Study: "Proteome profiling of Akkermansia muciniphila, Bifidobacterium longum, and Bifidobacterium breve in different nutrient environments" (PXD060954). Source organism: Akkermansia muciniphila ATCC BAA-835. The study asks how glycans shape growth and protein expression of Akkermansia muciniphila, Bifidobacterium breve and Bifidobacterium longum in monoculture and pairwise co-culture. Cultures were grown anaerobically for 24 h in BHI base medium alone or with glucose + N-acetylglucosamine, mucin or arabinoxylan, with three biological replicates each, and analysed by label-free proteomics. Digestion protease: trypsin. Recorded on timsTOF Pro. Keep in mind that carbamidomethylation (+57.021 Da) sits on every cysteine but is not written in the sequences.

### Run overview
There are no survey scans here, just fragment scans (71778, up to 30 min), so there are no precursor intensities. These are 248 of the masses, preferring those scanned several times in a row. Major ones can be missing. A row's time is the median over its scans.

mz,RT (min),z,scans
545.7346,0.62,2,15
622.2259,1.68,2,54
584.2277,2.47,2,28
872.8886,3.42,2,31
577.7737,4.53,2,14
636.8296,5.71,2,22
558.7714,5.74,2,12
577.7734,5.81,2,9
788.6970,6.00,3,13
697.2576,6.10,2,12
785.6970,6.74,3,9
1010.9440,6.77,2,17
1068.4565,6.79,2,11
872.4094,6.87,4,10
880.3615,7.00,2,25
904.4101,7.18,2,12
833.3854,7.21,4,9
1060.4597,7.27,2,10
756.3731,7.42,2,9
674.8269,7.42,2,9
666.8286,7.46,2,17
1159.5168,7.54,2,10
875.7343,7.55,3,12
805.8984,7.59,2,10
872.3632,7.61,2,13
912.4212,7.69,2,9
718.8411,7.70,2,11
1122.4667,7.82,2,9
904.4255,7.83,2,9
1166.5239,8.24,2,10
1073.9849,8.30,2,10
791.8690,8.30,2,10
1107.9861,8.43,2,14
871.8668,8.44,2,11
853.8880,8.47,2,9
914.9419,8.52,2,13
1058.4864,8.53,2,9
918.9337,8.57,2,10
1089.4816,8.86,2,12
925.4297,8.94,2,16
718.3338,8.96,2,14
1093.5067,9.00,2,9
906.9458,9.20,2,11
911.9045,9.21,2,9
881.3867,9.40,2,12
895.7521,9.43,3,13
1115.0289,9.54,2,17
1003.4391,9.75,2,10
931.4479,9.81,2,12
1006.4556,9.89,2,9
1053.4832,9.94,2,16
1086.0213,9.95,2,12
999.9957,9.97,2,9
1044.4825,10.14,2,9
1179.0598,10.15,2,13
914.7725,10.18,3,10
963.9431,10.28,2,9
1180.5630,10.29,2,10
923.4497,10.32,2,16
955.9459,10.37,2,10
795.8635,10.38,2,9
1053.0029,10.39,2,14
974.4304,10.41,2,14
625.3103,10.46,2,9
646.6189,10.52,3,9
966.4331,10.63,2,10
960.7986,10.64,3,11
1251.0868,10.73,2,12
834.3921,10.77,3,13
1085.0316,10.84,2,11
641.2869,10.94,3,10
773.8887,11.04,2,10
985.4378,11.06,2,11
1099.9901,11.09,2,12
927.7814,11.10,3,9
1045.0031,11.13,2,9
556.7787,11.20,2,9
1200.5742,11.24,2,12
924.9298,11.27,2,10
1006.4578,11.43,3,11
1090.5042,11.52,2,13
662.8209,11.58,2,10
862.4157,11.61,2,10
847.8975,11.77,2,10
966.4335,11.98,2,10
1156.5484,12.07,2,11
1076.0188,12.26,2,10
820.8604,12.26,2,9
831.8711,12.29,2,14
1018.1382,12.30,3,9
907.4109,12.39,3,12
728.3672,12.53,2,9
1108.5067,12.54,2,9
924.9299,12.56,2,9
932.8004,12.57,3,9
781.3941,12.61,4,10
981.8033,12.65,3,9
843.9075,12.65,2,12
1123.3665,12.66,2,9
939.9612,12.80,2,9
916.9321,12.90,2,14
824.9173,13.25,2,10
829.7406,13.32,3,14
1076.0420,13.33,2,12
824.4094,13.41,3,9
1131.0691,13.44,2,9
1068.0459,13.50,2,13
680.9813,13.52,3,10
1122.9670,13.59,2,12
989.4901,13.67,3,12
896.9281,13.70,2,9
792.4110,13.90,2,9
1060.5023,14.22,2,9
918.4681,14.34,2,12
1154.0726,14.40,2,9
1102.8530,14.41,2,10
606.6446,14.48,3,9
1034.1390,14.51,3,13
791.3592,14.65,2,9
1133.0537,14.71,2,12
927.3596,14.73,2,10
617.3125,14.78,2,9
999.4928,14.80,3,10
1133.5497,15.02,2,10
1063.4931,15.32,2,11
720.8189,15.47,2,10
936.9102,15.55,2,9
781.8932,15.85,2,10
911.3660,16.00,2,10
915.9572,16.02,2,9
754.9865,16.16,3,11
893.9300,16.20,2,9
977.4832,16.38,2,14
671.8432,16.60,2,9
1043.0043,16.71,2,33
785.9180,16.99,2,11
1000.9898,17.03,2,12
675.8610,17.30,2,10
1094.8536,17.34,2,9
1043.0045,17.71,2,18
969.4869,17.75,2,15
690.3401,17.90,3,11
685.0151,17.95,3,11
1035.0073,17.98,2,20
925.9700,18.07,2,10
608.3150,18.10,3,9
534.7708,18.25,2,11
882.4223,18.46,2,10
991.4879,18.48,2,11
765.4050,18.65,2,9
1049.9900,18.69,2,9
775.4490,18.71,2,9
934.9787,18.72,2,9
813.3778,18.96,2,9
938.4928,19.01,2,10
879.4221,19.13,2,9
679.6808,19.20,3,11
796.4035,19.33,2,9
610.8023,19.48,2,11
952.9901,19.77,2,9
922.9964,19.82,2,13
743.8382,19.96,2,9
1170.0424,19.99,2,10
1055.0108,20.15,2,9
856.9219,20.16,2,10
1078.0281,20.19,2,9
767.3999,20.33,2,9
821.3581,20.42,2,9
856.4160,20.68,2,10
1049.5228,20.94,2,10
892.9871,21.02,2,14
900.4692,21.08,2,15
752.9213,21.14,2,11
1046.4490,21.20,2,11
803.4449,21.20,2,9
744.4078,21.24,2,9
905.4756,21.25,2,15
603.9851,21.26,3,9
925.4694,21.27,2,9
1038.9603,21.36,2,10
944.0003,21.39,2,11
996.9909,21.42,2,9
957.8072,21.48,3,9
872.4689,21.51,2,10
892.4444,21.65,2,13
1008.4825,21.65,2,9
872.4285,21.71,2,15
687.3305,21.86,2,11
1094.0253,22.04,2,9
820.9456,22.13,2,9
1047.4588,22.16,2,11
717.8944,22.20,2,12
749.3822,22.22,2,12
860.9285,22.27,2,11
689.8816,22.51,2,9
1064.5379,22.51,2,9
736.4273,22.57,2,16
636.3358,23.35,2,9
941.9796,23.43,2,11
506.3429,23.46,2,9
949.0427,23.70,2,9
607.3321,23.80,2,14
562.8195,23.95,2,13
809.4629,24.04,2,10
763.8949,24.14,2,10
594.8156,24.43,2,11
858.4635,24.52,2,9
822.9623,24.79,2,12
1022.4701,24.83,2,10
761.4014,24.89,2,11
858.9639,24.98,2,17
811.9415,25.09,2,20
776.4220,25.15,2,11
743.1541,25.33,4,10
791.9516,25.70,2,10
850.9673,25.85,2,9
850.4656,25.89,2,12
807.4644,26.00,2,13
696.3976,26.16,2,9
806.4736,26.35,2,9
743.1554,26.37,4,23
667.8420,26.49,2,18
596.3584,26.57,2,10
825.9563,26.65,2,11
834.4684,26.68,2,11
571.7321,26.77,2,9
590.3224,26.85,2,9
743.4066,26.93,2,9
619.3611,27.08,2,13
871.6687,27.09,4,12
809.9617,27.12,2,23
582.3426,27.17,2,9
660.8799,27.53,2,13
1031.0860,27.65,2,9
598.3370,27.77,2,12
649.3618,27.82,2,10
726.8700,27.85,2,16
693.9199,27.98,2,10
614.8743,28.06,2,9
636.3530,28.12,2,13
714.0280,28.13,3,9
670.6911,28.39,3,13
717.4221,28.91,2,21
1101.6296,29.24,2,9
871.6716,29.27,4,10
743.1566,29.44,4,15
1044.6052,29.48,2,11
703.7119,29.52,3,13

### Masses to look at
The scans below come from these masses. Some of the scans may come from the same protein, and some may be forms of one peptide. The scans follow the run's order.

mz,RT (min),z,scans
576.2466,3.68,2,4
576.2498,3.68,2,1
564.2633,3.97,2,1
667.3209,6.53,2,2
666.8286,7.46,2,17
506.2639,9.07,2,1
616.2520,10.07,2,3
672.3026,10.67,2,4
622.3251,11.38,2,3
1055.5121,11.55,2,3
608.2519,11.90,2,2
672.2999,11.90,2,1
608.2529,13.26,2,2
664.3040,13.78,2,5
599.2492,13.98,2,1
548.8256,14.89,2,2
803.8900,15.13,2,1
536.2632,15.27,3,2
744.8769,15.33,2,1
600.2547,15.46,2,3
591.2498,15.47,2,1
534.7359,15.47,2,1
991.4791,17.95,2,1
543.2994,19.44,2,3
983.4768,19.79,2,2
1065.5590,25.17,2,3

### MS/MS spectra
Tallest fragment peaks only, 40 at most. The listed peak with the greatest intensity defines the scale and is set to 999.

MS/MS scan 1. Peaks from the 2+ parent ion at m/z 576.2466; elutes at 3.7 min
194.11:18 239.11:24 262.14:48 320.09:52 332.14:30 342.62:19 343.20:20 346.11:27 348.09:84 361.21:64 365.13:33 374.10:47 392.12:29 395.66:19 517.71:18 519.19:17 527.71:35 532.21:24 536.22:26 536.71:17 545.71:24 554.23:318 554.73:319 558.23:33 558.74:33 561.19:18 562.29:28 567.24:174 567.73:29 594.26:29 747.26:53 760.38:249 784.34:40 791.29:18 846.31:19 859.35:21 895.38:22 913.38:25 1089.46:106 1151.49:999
Annotated peaks: 262.14 is y2; 361.21 is y3; 760.38 is y7; 913.38 is y8; 239.11 is b2; 392.12 is b3; 791.29 is b7; 343.20 is y3-H2O; 895.38 is y8-H2O; 374.10 is b3-H2O; 567.24 is parent-H2O²⁺; 567.73 is parent-NH3²⁺; 1151.49 is parent
Best candidate: THEAQAEVDK with an aluminium ion in place of three protons (+23.958 Da) (unlocalised)
ID confidence: 40%
Could also be: anything else [60%]
From: Outer membrane chaperone Skp (OmpH) (Amuc_0405, B2UND1), if the peptide is right

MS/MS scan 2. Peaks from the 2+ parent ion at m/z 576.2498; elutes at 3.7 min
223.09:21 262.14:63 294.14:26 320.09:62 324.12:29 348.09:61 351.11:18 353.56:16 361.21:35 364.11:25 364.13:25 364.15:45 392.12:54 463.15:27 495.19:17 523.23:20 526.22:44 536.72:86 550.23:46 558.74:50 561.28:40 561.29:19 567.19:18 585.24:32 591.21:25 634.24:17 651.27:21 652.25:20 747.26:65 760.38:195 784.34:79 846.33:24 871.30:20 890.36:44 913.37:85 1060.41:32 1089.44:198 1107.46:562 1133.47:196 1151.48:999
Annotated peaks: 262.14 is y2; 361.21 is y3; 561.29 is y5; 760.38 is y7; 913.37 is y8; 392.12 is b3; 463.15 is b4; 591.21 is b5; 890.36 is b8; 364.11 is a3; 1151.48 is parent
Best candidate: THEAQAEVDK with an aluminium ion in place of three protons (+23.958 Da); the site is not settled
ID confidence: 90%
From: Outer membrane chaperone Skp (OmpH) (Amuc_0405, B2UND1)

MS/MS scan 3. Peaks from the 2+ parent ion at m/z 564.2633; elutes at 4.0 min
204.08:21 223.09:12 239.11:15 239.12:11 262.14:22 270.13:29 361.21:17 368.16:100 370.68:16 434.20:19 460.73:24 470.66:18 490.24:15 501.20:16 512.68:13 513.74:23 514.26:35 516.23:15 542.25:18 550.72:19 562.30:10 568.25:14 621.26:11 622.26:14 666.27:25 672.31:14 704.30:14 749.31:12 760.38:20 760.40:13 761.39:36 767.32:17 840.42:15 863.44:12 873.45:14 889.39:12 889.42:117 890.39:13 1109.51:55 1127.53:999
Compared with scan 2, the neutral mass is about 23.97 Da lighter. Recurring here: that scan's y2, y3 and y7.
Annotated peaks: 262.14 is y2; 361.21 is y3; 760.38 is y7; 889.42 is y8; 513.74 is y9²⁺; 239.11 is b2; 368.16 is b3; 767.32 is b7; 672.31 is y6-NH3; 621.26 is b6-NH3; 749.31 is b7-H2O
Best candidate: THEAQAEVDK
ID confidence: 90%
From: Outer membrane chaperone Skp (OmpH) (Amuc_0405, B2UND1)

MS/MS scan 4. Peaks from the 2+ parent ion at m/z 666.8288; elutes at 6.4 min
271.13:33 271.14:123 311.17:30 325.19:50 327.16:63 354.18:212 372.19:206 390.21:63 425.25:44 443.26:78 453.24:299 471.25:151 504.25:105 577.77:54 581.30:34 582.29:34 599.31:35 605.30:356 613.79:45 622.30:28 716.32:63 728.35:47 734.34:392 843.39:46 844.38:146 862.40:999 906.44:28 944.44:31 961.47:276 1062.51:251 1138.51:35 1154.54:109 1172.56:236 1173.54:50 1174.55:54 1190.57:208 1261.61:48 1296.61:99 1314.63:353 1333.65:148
Annotated peaks: 390.21 is y3; 504.25 is y4; 605.30 is y5; 734.34 is y6; 862.40 is y7; 961.47 is y8; 1062.51 is y9; 1190.57 is y10; 1261.61 is y11; 271.14 is b3; 372.19 is b4; 471.25 is b5; 599.31 is b6; 728.35 is b7; 944.44 is y8-NH3; 1172.56 is y10-H2O; 1173.54 is y10-NH3; 622.30 is y11-H2O²⁺; 354.18 is b4-H2O; 453.24 is b5-H2O; 581.30 is b6-H2O; 582.29 is b6-NH3; 443.26 is a5; 1174.55 is y10-NH3 iso1
Best candidate: AAQTVQETNNTR
ID confidence: 99%
From: Outer membrane chaperone Skp (OmpH) (Amuc_0405, B2UND1)

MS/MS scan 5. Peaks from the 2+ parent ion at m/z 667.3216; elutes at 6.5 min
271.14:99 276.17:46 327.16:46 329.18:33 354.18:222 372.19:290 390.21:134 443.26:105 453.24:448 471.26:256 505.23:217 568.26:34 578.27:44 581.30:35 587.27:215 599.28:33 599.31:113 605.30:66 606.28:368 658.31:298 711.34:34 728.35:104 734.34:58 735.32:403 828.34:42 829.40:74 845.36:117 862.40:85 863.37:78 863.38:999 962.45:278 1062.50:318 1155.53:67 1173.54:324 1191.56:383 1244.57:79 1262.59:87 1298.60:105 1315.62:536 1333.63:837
Relative to scan 4, this peptide measures about 0.99 Da heavier. Recurring here: scan 4's b3, b4, b5, b6, b7 and y3. Moved by the same mass: scan 4's y4 to 505.23, y5 to 606.28, y6 to 735.32, y7 to 863.38, y8 to 962.45.
Annotated peaks: 276.17 is y2; 390.21 is y3; 505.23 is y4; 606.28 is y5; 735.32 is y6; 863.38 is y7; 962.45 is y8; 1191.56 is y10; 1262.59 is y11; 271.14 is b3; 372.19 is b4; 471.26 is b5; 599.31 is b6; 728.35 is b7; 829.40 is b8; 1173.54 is y10-H2O; 587.27 is y10-H2O²⁺; 1244.57 is y11-H2O; 354.18 is b4-H2O; 453.24 is b5-H2O; 581.30 is b6-H2O; 443.26 is a5; 658.31 is parent-H2O²⁺; 1333.63 is parent; 329.18 is int(QTV)
Best candidate: AAQTVQETN(deam)NTR
ID confidence: 95%
From: Outer membrane chaperone Skp (OmpH) (Amuc_0405, B2UND1)

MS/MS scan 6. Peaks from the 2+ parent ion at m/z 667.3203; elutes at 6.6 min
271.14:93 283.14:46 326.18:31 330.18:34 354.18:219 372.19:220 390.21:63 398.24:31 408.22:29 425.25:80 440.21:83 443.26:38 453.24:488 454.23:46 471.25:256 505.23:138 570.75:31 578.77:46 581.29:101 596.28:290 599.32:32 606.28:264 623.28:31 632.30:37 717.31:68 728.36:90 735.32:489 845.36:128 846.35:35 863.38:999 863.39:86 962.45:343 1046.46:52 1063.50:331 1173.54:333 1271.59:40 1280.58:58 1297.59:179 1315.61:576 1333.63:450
Same precursor as scan 5 and at about the same time. Recurring here: that scan's b6, b7, y3, y4, y5, y6, y7 and y8.
Annotated peaks: 390.21 is y3; 505.23 is y4; 606.28 is y5; 735.32 is y6; 863.38 is y7; 962.45 is y8; 1063.50 is y9; 596.28 is y10²⁺; 271.14 is b3; 372.19 is b4; 471.25 is b5; 599.32 is b6; 728.36 is b7; 717.31 is y6-H2O; 845.36 is y7-H2O; 846.35 is y7-NH3; 1046.46 is y9-NH3; 1173.54 is y10-H2O; 623.28 is y11-NH3²⁺; 354.18 is b4-H2O; 453.24 is b5-H2O; 454.23 is b5-NH3; 1333.63 is parent
Best candidate: AAQTVQETN(deam)NTR
ID confidence: 95%
From: Outer membrane chaperone Skp (OmpH) (Amuc_0405, B2UND1)

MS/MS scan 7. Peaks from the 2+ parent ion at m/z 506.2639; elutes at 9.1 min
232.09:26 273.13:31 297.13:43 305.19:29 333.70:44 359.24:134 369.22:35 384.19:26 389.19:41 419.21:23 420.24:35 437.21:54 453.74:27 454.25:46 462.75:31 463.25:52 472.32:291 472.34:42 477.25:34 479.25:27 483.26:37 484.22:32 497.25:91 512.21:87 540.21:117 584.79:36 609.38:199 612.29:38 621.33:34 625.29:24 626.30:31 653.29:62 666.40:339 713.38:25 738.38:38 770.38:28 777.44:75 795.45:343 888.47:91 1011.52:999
Annotated peaks: 359.24 is y3; 472.32 is y4; 609.38 is y5; 305.19 is y5²⁺; 666.40 is y6; 333.70 is y6²⁺; 795.45 is y7; 462.75 is y8²⁺; 540.21 is b5; 653.29 is b6; 419.21 is b8²⁺; 777.44 is y7-H2O; 453.74 is y8-H2O²⁺; 625.29 is a6; 497.25 is parent-H2O²⁺; 1011.52 is parent
Best candidate: SEEGHLLAR
ID confidence: 99%
From: Transferase hexapeptide repeat containing protein (Amuc_0814, B2UQB2)

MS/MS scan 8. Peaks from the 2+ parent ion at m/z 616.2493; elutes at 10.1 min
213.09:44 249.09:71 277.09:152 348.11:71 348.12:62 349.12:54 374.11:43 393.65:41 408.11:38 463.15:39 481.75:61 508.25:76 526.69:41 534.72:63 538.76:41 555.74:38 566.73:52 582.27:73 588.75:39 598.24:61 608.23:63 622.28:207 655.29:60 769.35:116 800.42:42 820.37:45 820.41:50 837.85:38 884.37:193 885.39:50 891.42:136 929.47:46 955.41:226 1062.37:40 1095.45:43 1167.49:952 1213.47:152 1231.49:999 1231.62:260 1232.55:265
Annotated peaks: 508.25 is y4; 622.28 is y5; 769.35 is y6; 884.37 is y7; 955.41 is y8; 277.09 is b2; 348.12 is b3; 463.15 is b4; 891.42 is y8-CH4SO; 213.09 is b2-CH4SO; 249.09 is a2; 1231.49 is parent
Best candidate: M(ox)EADFNDM(ox)VK
ID confidence: 99%
From: Outer membrane chaperone Skp (OmpH) (Amuc_0405, B2UND1)

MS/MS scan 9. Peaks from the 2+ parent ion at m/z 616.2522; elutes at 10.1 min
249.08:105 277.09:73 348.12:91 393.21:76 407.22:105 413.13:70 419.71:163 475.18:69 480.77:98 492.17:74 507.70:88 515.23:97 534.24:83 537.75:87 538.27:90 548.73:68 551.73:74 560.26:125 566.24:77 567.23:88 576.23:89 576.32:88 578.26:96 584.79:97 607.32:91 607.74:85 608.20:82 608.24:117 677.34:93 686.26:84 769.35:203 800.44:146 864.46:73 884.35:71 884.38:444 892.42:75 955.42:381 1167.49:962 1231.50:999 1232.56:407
The same precursor as scan 8 and at about the same time. Shared peaks include scan 8's b2, b3, y6, y7 and y8.
Annotated peaks: 393.21 is y3; 769.35 is y6; 884.38 is y7; 955.42 is y8; 277.09 is b2; 348.12 is b3; 607.74 is parent-NH3²⁺; 1231.50 is parent; 492.17 is int(DFND); 608.24 is parent-NH3²⁺ iso1
Best candidate: M(ox)EADFNDM(ox)VK
ID confidence: 90%
From: Outer membrane chaperone Skp (OmpH) (Amuc_0405, B2UND1)

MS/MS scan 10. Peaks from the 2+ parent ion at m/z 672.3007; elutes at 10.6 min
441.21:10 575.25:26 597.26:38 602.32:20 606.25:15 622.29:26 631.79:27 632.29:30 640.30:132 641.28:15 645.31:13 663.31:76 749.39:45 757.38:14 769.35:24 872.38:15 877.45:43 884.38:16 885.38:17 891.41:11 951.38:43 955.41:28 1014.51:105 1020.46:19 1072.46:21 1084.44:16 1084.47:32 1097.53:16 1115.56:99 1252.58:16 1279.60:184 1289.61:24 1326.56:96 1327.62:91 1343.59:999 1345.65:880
Compared with scan 9, the neutral mass is about 112.10 Da heavier. Recurring here: scan 9's y6, y7 and y8.
Annotated peaks: 622.29 is y5; 769.35 is y6; 884.38 is y7; 955.41 is y8; 1084.47 is y9; 575.25 is b5; 951.38 is b8; 891.41 is y8-CH4SO; 1020.46 is y9-CH4SO; 640.30 is parent-CH4SO²⁺; 1343.59 is parent; 885.38 is y7 iso1
Best candidate: KMEADFNDM(ox)VK
ID confidence: 90%
From: Outer membrane chaperone Skp (OmpH) (Amuc_0405, B2UND1)

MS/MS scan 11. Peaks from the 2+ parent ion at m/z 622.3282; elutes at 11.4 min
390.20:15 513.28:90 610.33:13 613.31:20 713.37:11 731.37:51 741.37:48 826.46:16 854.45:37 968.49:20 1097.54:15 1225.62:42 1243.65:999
Annotated peaks: 390.20 is y3; 731.37 is y6; 513.28 is b4; 610.33 is b5; 741.37 is b6; 854.45 is b7; 968.49 is b8; 1097.54 is b9; 713.37 is a6; 826.46 is a7; 613.31 is parent-H2O²⁺; 1243.65 is parent
Best candidate: RLQDPMLNEK
ID confidence: 99%
From: Outer membrane chaperone Skp (OmpH) (Amuc_0405, B2UND1)

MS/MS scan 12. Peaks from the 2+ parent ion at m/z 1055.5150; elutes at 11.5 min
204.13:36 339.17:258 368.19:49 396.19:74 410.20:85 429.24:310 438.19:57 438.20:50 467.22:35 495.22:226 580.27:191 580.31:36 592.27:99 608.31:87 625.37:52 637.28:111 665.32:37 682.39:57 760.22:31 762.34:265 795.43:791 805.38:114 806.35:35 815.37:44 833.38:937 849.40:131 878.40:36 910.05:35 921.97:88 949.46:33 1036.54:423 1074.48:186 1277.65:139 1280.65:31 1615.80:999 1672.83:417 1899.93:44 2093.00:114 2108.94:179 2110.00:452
Annotated peaks: none made
Best candidate: not identified

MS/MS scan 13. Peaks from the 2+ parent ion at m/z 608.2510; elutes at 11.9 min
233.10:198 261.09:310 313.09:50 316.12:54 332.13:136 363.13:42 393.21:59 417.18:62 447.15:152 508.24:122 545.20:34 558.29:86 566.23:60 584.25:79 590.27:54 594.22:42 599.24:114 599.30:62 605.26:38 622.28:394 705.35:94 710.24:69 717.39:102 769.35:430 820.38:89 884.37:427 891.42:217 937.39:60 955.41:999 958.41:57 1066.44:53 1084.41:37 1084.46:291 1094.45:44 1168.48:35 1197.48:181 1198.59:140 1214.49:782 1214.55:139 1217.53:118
Compared with scan 8, the neutral mass is about 16.00 Da lighter. The peaks in common include that scan's y4, y5, y6, y7 and y8. Shifted by that mass: scan 8's b2 to 261.09, b3 to 332.13, b4 to 447.15.
Annotated peaks: 393.21 is y3; 508.24 is y4; 622.28 is y5; 769.35 is y6; 884.37 is y7; 955.41 is y8; 1084.46 is y9; 261.09 is b2; 332.13 is b3; 447.15 is b4; 594.22 is b5; 558.29 is y5-CH4SO; 605.26 is y5-NH3; 705.35 is y6-CH4SO; 820.38 is y7-CH4SO; 891.42 is y8-CH4SO; 1066.44 is y9-H2O; 233.10 is a2; 566.23 is a5
Best candidate: MEADFNDM(ox)VK
ID confidence: 99%
From: Outer membrane chaperone Skp (OmpH) (Amuc_0405, B2UND1)

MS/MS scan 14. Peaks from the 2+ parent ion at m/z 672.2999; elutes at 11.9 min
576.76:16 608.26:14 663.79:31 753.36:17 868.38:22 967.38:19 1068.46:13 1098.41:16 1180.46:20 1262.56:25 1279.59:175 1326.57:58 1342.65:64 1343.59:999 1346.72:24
Annotated peaks: 753.36 is y6; 868.38 is y7; 1068.46 is y9; 608.26 is y10²⁺; 967.38 is b8; 1098.41 is b9; 1180.46 is b10-NH3; 663.79 is parent-NH3²⁺; 1343.59 is parent
Best candidate: KM(ox)EADFNDMVK
ID confidence: 90%
From: Outer membrane chaperone Skp (OmpH) (Amuc_0405, B2UND1)

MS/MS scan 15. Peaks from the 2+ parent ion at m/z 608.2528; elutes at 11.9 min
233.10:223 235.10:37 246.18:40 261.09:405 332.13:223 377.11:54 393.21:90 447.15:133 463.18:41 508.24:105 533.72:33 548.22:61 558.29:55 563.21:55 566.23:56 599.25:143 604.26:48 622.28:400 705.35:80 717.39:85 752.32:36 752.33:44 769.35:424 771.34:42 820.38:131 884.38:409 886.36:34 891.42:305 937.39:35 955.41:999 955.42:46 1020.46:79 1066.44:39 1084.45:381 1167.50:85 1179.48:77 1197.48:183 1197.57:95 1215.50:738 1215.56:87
Same precursor as scan 13 and at about the same time. Shared peaks include scan 13's b4, y3, y4, y5, y6, y7, y8 and y9.
Annotated peaks: 246.18 is y2; 393.21 is y3; 508.24 is y4; 622.28 is y5; 769.35 is y6; 884.38 is y7; 955.42 is y8; 1084.45 is y9; 261.09 is b2; 332.13 is b3; 447.15 is b4; 558.29 is y5-CH4SO; 604.26 is y5-H2O; 705.35 is y6-CH4SO; 752.33 is y6-NH3; 820.38 is y7-CH4SO; 891.42 is y8-CH4SO; 937.39 is y8-H2O; 1020.46 is y9-CH4SO; 1066.44 is y9-H2O; 533.72 is y9-H2O²⁺; 233.10 is a2; 599.25 is parent-H2O²⁺; 1215.50 is parent; 377.11 is int(NDM(ox)); 463.18 is int(EADF)
Best candidate: MEADFNDM(ox)VK
ID confidence: 99%
From: Outer membrane chaperone Skp (OmpH) (Amuc_0405, B2UND1)

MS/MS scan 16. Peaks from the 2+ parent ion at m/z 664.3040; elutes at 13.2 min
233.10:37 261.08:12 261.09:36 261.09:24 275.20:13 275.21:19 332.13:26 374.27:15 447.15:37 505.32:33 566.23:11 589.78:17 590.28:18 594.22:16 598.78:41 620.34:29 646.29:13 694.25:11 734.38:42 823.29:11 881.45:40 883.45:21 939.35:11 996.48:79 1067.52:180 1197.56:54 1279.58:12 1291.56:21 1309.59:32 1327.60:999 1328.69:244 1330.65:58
Relative to scan 15, the neutral mass is about 112.10 Da heavier. Shared peaks include that scan's b2, b3 and b4. Moved by the same mass: that scan's y3 to 505.32 (y4 here), y4 to 620.34 (y5 here), y5 to 734.38 (y6 here), y6 to 881.45 (y7 here), y7 to 996.48 (y8 here).
Annotated peaks: 275.21 is y2; 374.27 is y3; 505.32 is y4; 620.34 is y5; 734.38 is y6; 881.45 is y7; 996.48 is y8; 1067.52 is y9; 598.78 is y10²⁺; 261.09 is b2; 332.13 is b3; 447.15 is b4; 594.22 is b5; 823.29 is b7; 589.78 is y10-H2O²⁺; 590.28 is y10-NH3²⁺; 233.10 is a2; 566.23 is a5; 1327.60 is parent
Best candidate: MEADFNDMVKK
ID confidence: 99%
From: a variant or close relative of Outer membrane chaperone Skp (OmpH) (Amuc_0405, B2UND1)

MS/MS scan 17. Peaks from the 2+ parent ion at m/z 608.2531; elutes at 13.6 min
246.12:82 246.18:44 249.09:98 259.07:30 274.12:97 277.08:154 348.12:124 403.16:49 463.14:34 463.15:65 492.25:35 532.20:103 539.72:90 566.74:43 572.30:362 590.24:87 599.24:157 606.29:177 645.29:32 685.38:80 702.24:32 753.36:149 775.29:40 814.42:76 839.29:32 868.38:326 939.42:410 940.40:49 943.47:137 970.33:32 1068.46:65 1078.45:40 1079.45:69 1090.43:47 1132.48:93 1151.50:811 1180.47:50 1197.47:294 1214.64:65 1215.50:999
Compared with scan 8, this peptide measures about 15.99 Da lighter. The peaks in common include scan 8's b2, b3 and b4. Shifted by that mass: that scan's y4 to 492.25, y5 to 606.29, y6 to 753.36, y7 to 868.38, y8 to 939.42.
Annotated peaks: 246.18 is y2; 492.25 is y4; 606.29 is y5; 753.36 is y6; 868.38 is y7; 939.42 is y8; 1068.46 is y9; 277.08 is b2; 348.12 is b3; 463.15 is b4; 839.29 is b7; 970.33 is b8; 259.07 is b2-H2O; 775.29 is b7-CH4SO; 249.09 is a2; 599.24 is parent-H2O²⁺; 1215.50 is parent
Best candidate: M(ox)EADFNDMVK
ID confidence: 99%
From: Outer membrane chaperone Skp (OmpH) (Amuc_0405, B2UND1)
Probable co-eluting peptide: SWEEIPEQAK [z=2] - 274.12 is b2; 403.16 is b3; 532.20 is b4; 572.30 is y5; 645.29 is b5; 685.38 is y6; 943.47 is y8

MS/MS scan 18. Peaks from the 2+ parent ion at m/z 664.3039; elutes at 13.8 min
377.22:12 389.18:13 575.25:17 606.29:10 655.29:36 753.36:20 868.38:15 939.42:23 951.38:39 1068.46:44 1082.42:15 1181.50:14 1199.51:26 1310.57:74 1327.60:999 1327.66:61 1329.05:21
Compared with scan 14, the neutral mass is about 15.99 Da lighter. Shared peaks include scan 14's y6, y7 and y9. Moved by the same mass: scan 14's b8 to 951.38, b9 to 1082.42.
Annotated peaks: 377.22 is y3; 606.29 is y5; 753.36 is y6; 868.38 is y7; 939.42 is y8; 1068.46 is y9; 1199.51 is y10; 389.18 is b3; 575.25 is b5; 951.38 is b8; 1082.42 is b9; 1181.50 is b10; 1327.60 is parent
Best candidate: KMEADFNDMVK
ID confidence: 99%
From: Outer membrane chaperone Skp (OmpH) (Amuc_0405, B2UND1)

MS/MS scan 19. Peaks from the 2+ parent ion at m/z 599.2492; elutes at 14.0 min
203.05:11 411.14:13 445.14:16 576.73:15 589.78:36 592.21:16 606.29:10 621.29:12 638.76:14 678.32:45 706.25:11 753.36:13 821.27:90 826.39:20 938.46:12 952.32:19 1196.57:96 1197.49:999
Annotated peaks: 606.29 is y5; 753.36 is y6; 445.14 is b4; 592.21 is b5; 706.25 is b6; 821.27 is b7; 952.32 is b8; 1197.49 is parent
Best candidate: M(ox)EAD(-h2o)FNDMVK
ID confidence: 25%
Could also be: M(ox)E(-h2o)ADFNDMVK [15%]; anything else [60%]
The site of the modification is ambiguous.
From: Outer membrane chaperone Skp (OmpH) (Amuc_0405, B2UND1), if the peptide is right

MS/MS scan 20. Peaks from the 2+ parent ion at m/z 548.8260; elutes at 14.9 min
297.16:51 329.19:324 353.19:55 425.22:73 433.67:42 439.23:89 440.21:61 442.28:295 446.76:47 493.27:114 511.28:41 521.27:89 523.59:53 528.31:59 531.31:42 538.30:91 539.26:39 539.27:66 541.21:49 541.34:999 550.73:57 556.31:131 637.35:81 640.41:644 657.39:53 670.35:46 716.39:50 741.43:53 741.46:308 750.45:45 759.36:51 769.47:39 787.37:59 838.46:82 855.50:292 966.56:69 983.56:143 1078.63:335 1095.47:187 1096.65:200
Annotated peaks: 329.19 is y3; 442.28 is y4; 541.34 is y5; 640.41 is y6; 741.46 is y7; 855.50 is y8; 983.56 is y10; 556.31 is b6; 439.23 is b5-H2O; 440.21 is b5-NH3; 538.30 is b6-H2O; 539.27 is b6-NH3; 750.45 is b8-H2O; 528.31 is a6; 1096.65 is parent
Best candidate: LGANTVVLPGR
ID confidence: 99%
From: Transferase hexapeptide repeat containing protein (Amuc_0814, B2UQB2)

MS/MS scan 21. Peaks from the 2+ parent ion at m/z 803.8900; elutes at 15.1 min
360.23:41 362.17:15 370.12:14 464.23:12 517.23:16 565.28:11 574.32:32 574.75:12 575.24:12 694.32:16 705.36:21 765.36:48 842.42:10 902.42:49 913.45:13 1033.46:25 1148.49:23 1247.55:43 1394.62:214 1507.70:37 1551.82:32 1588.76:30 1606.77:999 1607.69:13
Annotated peaks: 464.23 is y4; 565.28 is y5; 694.32 is y6; 765.36 is y7; 902.42 is y8; 1033.46 is y9; 517.23 is y9²⁺; 1148.49 is y10; 574.75 is y10²⁺; 1247.55 is y11; 1394.62 is y12; 1507.70 is y13; 360.23 is b3; 574.32 is b5; 705.36 is b6; 842.42 is b7; 913.45 is b8; 1606.77 is parent; 362.17 is int(FVD); 575.24 is y10²⁺ iso1
Best candidate: VIFVDMHAETTSEK
ID confidence: 99%
From: Metallophosphoesterase (Amuc_0072, B2ULC8)

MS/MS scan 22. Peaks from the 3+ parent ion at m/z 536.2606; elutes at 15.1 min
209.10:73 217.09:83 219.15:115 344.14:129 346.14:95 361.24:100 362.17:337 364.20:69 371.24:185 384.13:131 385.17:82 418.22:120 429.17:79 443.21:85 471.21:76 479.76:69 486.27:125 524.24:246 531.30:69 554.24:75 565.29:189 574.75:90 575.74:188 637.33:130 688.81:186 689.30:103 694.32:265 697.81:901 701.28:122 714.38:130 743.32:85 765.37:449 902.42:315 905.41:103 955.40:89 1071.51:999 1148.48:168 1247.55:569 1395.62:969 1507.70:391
The same neutral mass as scan 21, at another charge and at about the same time. Recurring here: that scan's y5, y6, y7, y8, y10, y10²⁺, y11 and y13.
Annotated peaks: 565.29 is y5; 694.32 is y6; 765.37 is y7; 902.42 is y8; 1148.48 is y10; 574.75 is y10²⁺; 1247.55 is y11; 697.81 is y12²⁺; 1507.70 is y13; 688.81 is y12-H2O²⁺; 689.30 is y12-NH3²⁺; 384.13 is int(DMH)
Best candidate: VIFVDMHAETTSEK
ID confidence: 99%
From: Metallophosphoesterase (Amuc_0072, B2ULC8)

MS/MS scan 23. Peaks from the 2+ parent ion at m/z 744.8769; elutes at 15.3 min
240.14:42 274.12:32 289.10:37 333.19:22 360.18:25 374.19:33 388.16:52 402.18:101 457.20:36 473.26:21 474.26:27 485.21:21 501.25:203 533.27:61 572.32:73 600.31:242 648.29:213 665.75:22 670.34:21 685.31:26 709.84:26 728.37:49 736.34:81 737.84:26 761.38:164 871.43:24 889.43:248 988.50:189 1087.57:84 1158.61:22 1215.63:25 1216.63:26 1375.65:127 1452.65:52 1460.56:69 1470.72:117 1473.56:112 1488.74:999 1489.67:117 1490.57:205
Annotated peaks: 333.19 is y3; 533.27 is y5; 648.29 is y6; 761.38 is y7; 889.43 is y8; 988.50 is y9; 1087.57 is y10; 1158.61 is y11; 1215.63 is y12; 1375.65 is y13; 274.12 is b2; 402.18 is b4; 501.25 is b5; 600.31 is b6; 728.37 is b7; 871.43 is y8-H2O; 572.32 is a6; 1488.74 is parent; 388.16 is int(CGAV); 1216.63 is y12 iso1
Best candidate: LCGAVVQIDEATGR
ID confidence: 99%
From: Metallophosphoesterase (Amuc_0072, B2ULC8)

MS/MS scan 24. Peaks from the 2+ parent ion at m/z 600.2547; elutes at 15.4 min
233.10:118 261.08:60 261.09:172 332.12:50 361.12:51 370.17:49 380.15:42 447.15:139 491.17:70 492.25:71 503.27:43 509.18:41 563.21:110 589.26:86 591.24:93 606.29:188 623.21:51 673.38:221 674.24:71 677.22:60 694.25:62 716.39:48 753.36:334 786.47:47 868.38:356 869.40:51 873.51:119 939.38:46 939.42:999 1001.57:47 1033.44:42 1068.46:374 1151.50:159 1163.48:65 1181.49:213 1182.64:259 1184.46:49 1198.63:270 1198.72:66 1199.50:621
Compared with scan 13, the neutral mass is about 15.99 Da lighter. The peaks in common include scan 13's b2, b3 and b4. Moved by the same mass: scan 13's y4 to 492.25, y5 to 606.29, y6 to 753.36, y7 to 868.38, y8 to 939.42.
Annotated peaks: 492.25 is y4; 606.29 is y5; 753.36 is y6; 868.38 is y7; 939.42 is y8; 1068.46 is y9; 261.09 is b2; 332.12 is b3; 447.15 is b4; 589.26 is y5-NH3; 233.10 is a2; 591.24 is parent-H2O²⁺; 1199.50 is parent; 361.12 is int(NDM)
Best candidate: MEADFNDMVK
ID confidence: 99%
From: Outer membrane chaperone Skp (OmpH) (Amuc_0405, B2UND1)

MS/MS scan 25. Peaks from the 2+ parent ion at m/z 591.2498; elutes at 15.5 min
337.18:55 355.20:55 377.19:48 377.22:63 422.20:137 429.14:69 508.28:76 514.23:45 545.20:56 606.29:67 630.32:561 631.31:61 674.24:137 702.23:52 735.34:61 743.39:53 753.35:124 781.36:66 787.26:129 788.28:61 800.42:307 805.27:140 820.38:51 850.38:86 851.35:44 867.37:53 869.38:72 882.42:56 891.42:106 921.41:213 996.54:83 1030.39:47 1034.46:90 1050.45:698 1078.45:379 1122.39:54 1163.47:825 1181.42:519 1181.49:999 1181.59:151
Against scan 24, this peptide measures about 18.01 Da lighter. The peaks in common include scan 24's y5 and y6. Shifted by that mass: that scan's b4 to 429.14, y7 to 850.38, y8 to 921.41, y9 to 1050.45.
Annotated peaks: 377.22 is y3; 606.29 is y5; 753.35 is y6; 377.19 is y6²⁺; 850.38 is y7; 921.41 is y8; 1050.45 is y9; 429.14 is b4; 805.27 is b7; 735.34 is y6-H2O; 787.26 is b7-H2O; 1181.49 is parent
Best candidate: MEAD(-h2o)FNDMVK
ID confidence: 90%
From: Outer membrane chaperone Skp (OmpH) (Amuc_0405, B2UND1)

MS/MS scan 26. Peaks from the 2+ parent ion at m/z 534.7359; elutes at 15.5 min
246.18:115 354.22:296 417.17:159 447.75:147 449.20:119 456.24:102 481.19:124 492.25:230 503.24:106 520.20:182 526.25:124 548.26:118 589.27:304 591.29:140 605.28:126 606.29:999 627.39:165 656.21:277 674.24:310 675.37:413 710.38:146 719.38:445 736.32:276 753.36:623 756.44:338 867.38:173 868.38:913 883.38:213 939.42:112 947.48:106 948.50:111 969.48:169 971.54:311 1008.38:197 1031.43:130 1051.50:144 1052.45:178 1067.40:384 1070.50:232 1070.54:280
Compared with scan 24, this peptide measures about 131.04 Da lighter. Shared peaks include scan 24's y4, y5, y6, y7 and y8.
Annotated peaks: 246.18 is y2; 492.25 is y4; 606.29 is y5; 753.36 is y6; 868.38 is y7; 939.42 is y8; 589.27 is y5-NH3; 674.24 is b6-H2O
Best candidate: EADFNDMVK
ID confidence: 99%
From: Outer membrane chaperone Skp (OmpH) (Amuc_0405, B2UND1)

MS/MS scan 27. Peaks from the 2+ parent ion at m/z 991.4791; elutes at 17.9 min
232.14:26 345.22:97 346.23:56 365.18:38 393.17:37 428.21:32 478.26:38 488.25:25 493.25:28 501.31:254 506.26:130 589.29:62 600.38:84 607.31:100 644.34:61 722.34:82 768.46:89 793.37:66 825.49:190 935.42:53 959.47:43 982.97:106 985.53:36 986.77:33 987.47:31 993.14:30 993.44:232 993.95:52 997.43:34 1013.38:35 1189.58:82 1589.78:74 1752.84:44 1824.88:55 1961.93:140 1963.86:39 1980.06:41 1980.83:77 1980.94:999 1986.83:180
Annotated peaks: 232.14 is y2; 345.22 is y3; 501.31 is y5; 600.38 is y6; 768.46 is y8; 825.49 is y9; 985.53 is y10; 1189.58 is y12; 1589.78 is y16; 1752.84 is y17; 393.17 is b4; 506.26 is b5; 607.31 is b6; 722.34 is b7; 793.37 is b8; 997.43 is b10; 488.25 is b5-H2O; 589.29 is b6-H2O; 365.18 is a4; 478.26 is a5; 982.97 is parent-NH3²⁺
Best candidate: GTAYLTDAGM(ox)CGPAVGVLGR
ID confidence: 99%
From: Metallophosphoesterase (Amuc_0072, B2ULC8)

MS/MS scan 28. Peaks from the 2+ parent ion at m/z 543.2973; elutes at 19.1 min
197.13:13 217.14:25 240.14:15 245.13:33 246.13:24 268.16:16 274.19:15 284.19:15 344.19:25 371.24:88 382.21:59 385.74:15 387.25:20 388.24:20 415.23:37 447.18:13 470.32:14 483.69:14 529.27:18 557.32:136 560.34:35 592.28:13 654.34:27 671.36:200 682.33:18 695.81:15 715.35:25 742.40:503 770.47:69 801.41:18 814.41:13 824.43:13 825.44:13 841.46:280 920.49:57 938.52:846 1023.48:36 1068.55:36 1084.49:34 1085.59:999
Annotated peaks: 274.19 is y2; 371.24 is y3; 557.32 is y4; 671.36 is y5; 742.40 is y6; 841.46 is y7; 938.52 is y8; 245.13 is b2; 344.19 is b3; 415.23 is b4; 529.27 is b5; 715.35 is b6; 654.34 is y5-NH3; 824.43 is y7-NH3; 1085.59 is parent; 268.16 is int(PVA); 382.21 is int(PVAN)
Best candidate: FPVANWPVR
ID confidence: 99%
From: Metallophosphoesterase (Amuc_0072, B2ULC8)

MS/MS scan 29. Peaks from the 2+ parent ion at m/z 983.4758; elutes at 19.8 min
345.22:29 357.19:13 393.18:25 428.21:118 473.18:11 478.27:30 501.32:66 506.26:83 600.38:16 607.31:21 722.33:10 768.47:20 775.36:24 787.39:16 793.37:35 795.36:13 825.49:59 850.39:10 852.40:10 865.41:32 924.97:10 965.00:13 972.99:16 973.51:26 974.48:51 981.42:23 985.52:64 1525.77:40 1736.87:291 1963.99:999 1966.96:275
Compared with scan 27, this peptide measures about 16.01 Da lighter. The peaks in common include scan 27's b7, b8, y3, y5, y6, y8, y9 and y10.
Annotated peaks: 345.22 is y3; 501.32 is y5; 600.38 is y6; 768.47 is y8; 825.49 is y9; 985.52 is y10; 787.39 is y16²⁺; 393.18 is b4; 506.26 is b5; 607.31 is b6; 722.33 is b7; 793.37 is b8; 850.39 is b9; 775.36 is b8-H2O; 478.27 is a5
Best candidate: GTAYLTDAGMCGPAVGVLGR
ID confidence: 99%
From: Metallophosphoesterase (Amuc_0072, B2ULC8)

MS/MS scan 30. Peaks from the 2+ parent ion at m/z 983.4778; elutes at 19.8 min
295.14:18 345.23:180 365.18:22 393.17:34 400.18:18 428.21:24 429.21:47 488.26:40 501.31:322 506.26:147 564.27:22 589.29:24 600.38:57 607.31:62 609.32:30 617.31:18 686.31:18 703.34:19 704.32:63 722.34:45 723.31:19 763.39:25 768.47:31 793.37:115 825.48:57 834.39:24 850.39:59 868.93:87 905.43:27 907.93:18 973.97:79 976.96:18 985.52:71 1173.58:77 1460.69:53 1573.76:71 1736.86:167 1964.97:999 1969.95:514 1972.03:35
The same precursor as scan 29 and at about the same time. The peaks in common include that scan's b8, b9, y3, y5, y6, y8, y9 and y10.
Annotated peaks: 345.23 is y3; 501.31 is y5; 600.38 is y6; 768.47 is y8; 825.48 is y9; 985.52 is y10; 1173.58 is y12; 1460.69 is y15; 1573.76 is y16; 1736.86 is y17; 868.93 is y17²⁺; 393.17 is b4; 506.26 is b5; 607.31 is b6; 722.34 is b7; 793.37 is b8; 850.39 is b9; 488.26 is b5-H2O; 589.29 is b6-H2O; 704.32 is b7-H2O
Best candidate: GTAYLTDAGMCGPAVGVLGR
ID confidence: 99%
From: Metallophosphoesterase (Amuc_0072, B2ULC8)

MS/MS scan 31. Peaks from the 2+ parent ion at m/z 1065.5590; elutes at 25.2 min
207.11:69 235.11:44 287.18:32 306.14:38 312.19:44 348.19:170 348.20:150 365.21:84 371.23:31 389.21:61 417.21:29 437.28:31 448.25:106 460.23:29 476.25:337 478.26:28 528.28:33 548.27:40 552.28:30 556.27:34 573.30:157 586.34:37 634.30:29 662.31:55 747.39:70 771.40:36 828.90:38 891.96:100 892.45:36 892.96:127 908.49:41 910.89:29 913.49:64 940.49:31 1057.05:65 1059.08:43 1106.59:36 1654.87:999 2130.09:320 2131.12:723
Annotated peaks: 634.30 is y6; 747.39 is y7; 1654.87 is y15; 891.96 is y16²⁺; 235.11 is b2; 348.19 is b3; 476.25 is b4; 573.30 is b5; 556.27 is b5-NH3; 207.11 is a2; 448.25 is a4; 1057.05 is parent-NH3²⁺; 2130.09 is parent; 389.21 is int(FIQ); 2131.12 is parent iso1
Best candidate: SFIQPPLENPFLISEAEAK
ID confidence: 90%
From: Metallophosphoesterase (Amuc_0072, B2ULC8)

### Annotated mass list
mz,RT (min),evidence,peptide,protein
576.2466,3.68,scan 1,THEAQAEVDK + an aluminium ion in place of three protons (+23.958 Da) (site open) (only a guess),"Outer membrane chaperone Skp (OmpH) (B2UND1), if the peptide is right"
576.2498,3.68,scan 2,"THEAQAEVDK, carrying an aluminium ion in place of three protons (+23.958 Da) at an undetermined site",Outer membrane chaperone Skp (OmpH) (B2UND1)
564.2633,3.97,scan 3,THEAQAEVDK,Outer membrane chaperone Skp (OmpH) (B2UND1)
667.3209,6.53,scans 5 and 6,AAQTVQETN(deam)NTR,Outer membrane chaperone Skp (OmpH) (B2UND1)
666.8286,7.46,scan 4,AAQTVQETNNTR,Outer membrane chaperone Skp (OmpH) (B2UND1)
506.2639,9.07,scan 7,SEEGHLLAR,Transferase hexapeptide repeat containing protein (B2UQB2)
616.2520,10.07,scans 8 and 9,M(ox)EADFNDM(ox)VK,Outer membrane chaperone Skp (OmpH) (B2UND1)
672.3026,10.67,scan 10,KMEADFNDM(ox)VK,Outer membrane chaperone Skp (OmpH) (B2UND1)
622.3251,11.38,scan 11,RLQDPMLNEK,Outer membrane chaperone Skp (OmpH) (B2UND1)
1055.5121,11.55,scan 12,not assigned,-
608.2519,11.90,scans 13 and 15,MEADFNDM(ox)VK,Outer membrane chaperone Skp (OmpH) (B2UND1)
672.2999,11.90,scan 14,KM(ox)EADFNDMVK,Outer membrane chaperone Skp (OmpH) (B2UND1)
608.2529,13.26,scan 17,M(ox)EADFNDMVK,Outer membrane chaperone Skp (OmpH) (B2UND1)
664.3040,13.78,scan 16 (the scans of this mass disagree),MEADFNDMVKK,a variant or close relative of Outer membrane chaperone Skp (OmpH) (B2UND1)
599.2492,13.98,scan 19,M(ox)EAD(-h2o)FNDMVK (only a guess),"Outer membrane chaperone Skp (OmpH) (B2UND1), if the peptide is right"
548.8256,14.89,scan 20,LGANTVVLPGR,Transferase hexapeptide repeat containing protein (B2UQB2)
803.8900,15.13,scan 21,VIFVDMHAETTSEK,Metallophosphoesterase (B2ULC8)
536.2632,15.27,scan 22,VIFVDMHAETTSEK,Metallophosphoesterase (B2ULC8)
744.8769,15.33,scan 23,LCGAVVQIDEATGR,Metallophosphoesterase (B2ULC8)
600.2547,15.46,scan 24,MEADFNDMVK,Outer membrane chaperone Skp (OmpH) (B2UND1)
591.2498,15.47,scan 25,MEAD(-h2o)FNDMVK,Outer membrane chaperone Skp (OmpH) (B2UND1)
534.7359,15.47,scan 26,EADFNDMVK,Outer membrane chaperone Skp (OmpH) (B2UND1)
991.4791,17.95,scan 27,GTAYLTDAGM(ox)CGPAVGVLGR,Metallophosphoesterase (B2ULC8)
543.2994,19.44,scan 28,FPVANWPVR,Metallophosphoesterase (B2ULC8)
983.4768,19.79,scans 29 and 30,GTAYLTDAGMCGPAVGVLGR,Metallophosphoesterase (B2ULC8)
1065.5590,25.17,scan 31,SFIQPPLENPFLISEAEAK,Metallophosphoesterase (B2ULC8)

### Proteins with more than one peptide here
- Scans 2, 3, 4, 5, 6, 8, 9, 10, 11, 13, 14, 15, 16, 17, 18, 24, 25 and 26: 7 peptides of Outer membrane chaperone Skp (OmpH) (Amuc_0405, B2UND1) or of its close relatives. Scans 1 and 19 may belong here too.
- Scans 7 and 20: 2 peptides of Transferase hexapeptide repeat containing protein (Amuc_0814, B2UQB2). These scans cover residues 59-67 and 242-252 of its 269 residues.
- Scans 21, 22, 23, 27, 28, 29, 30 and 31: 5 peptides of Metallophosphoesterase (Amuc_0072, B2ULC8). These scans cover residues 120-138, 148-161, 193-212 and 229-251 of its 267 residues.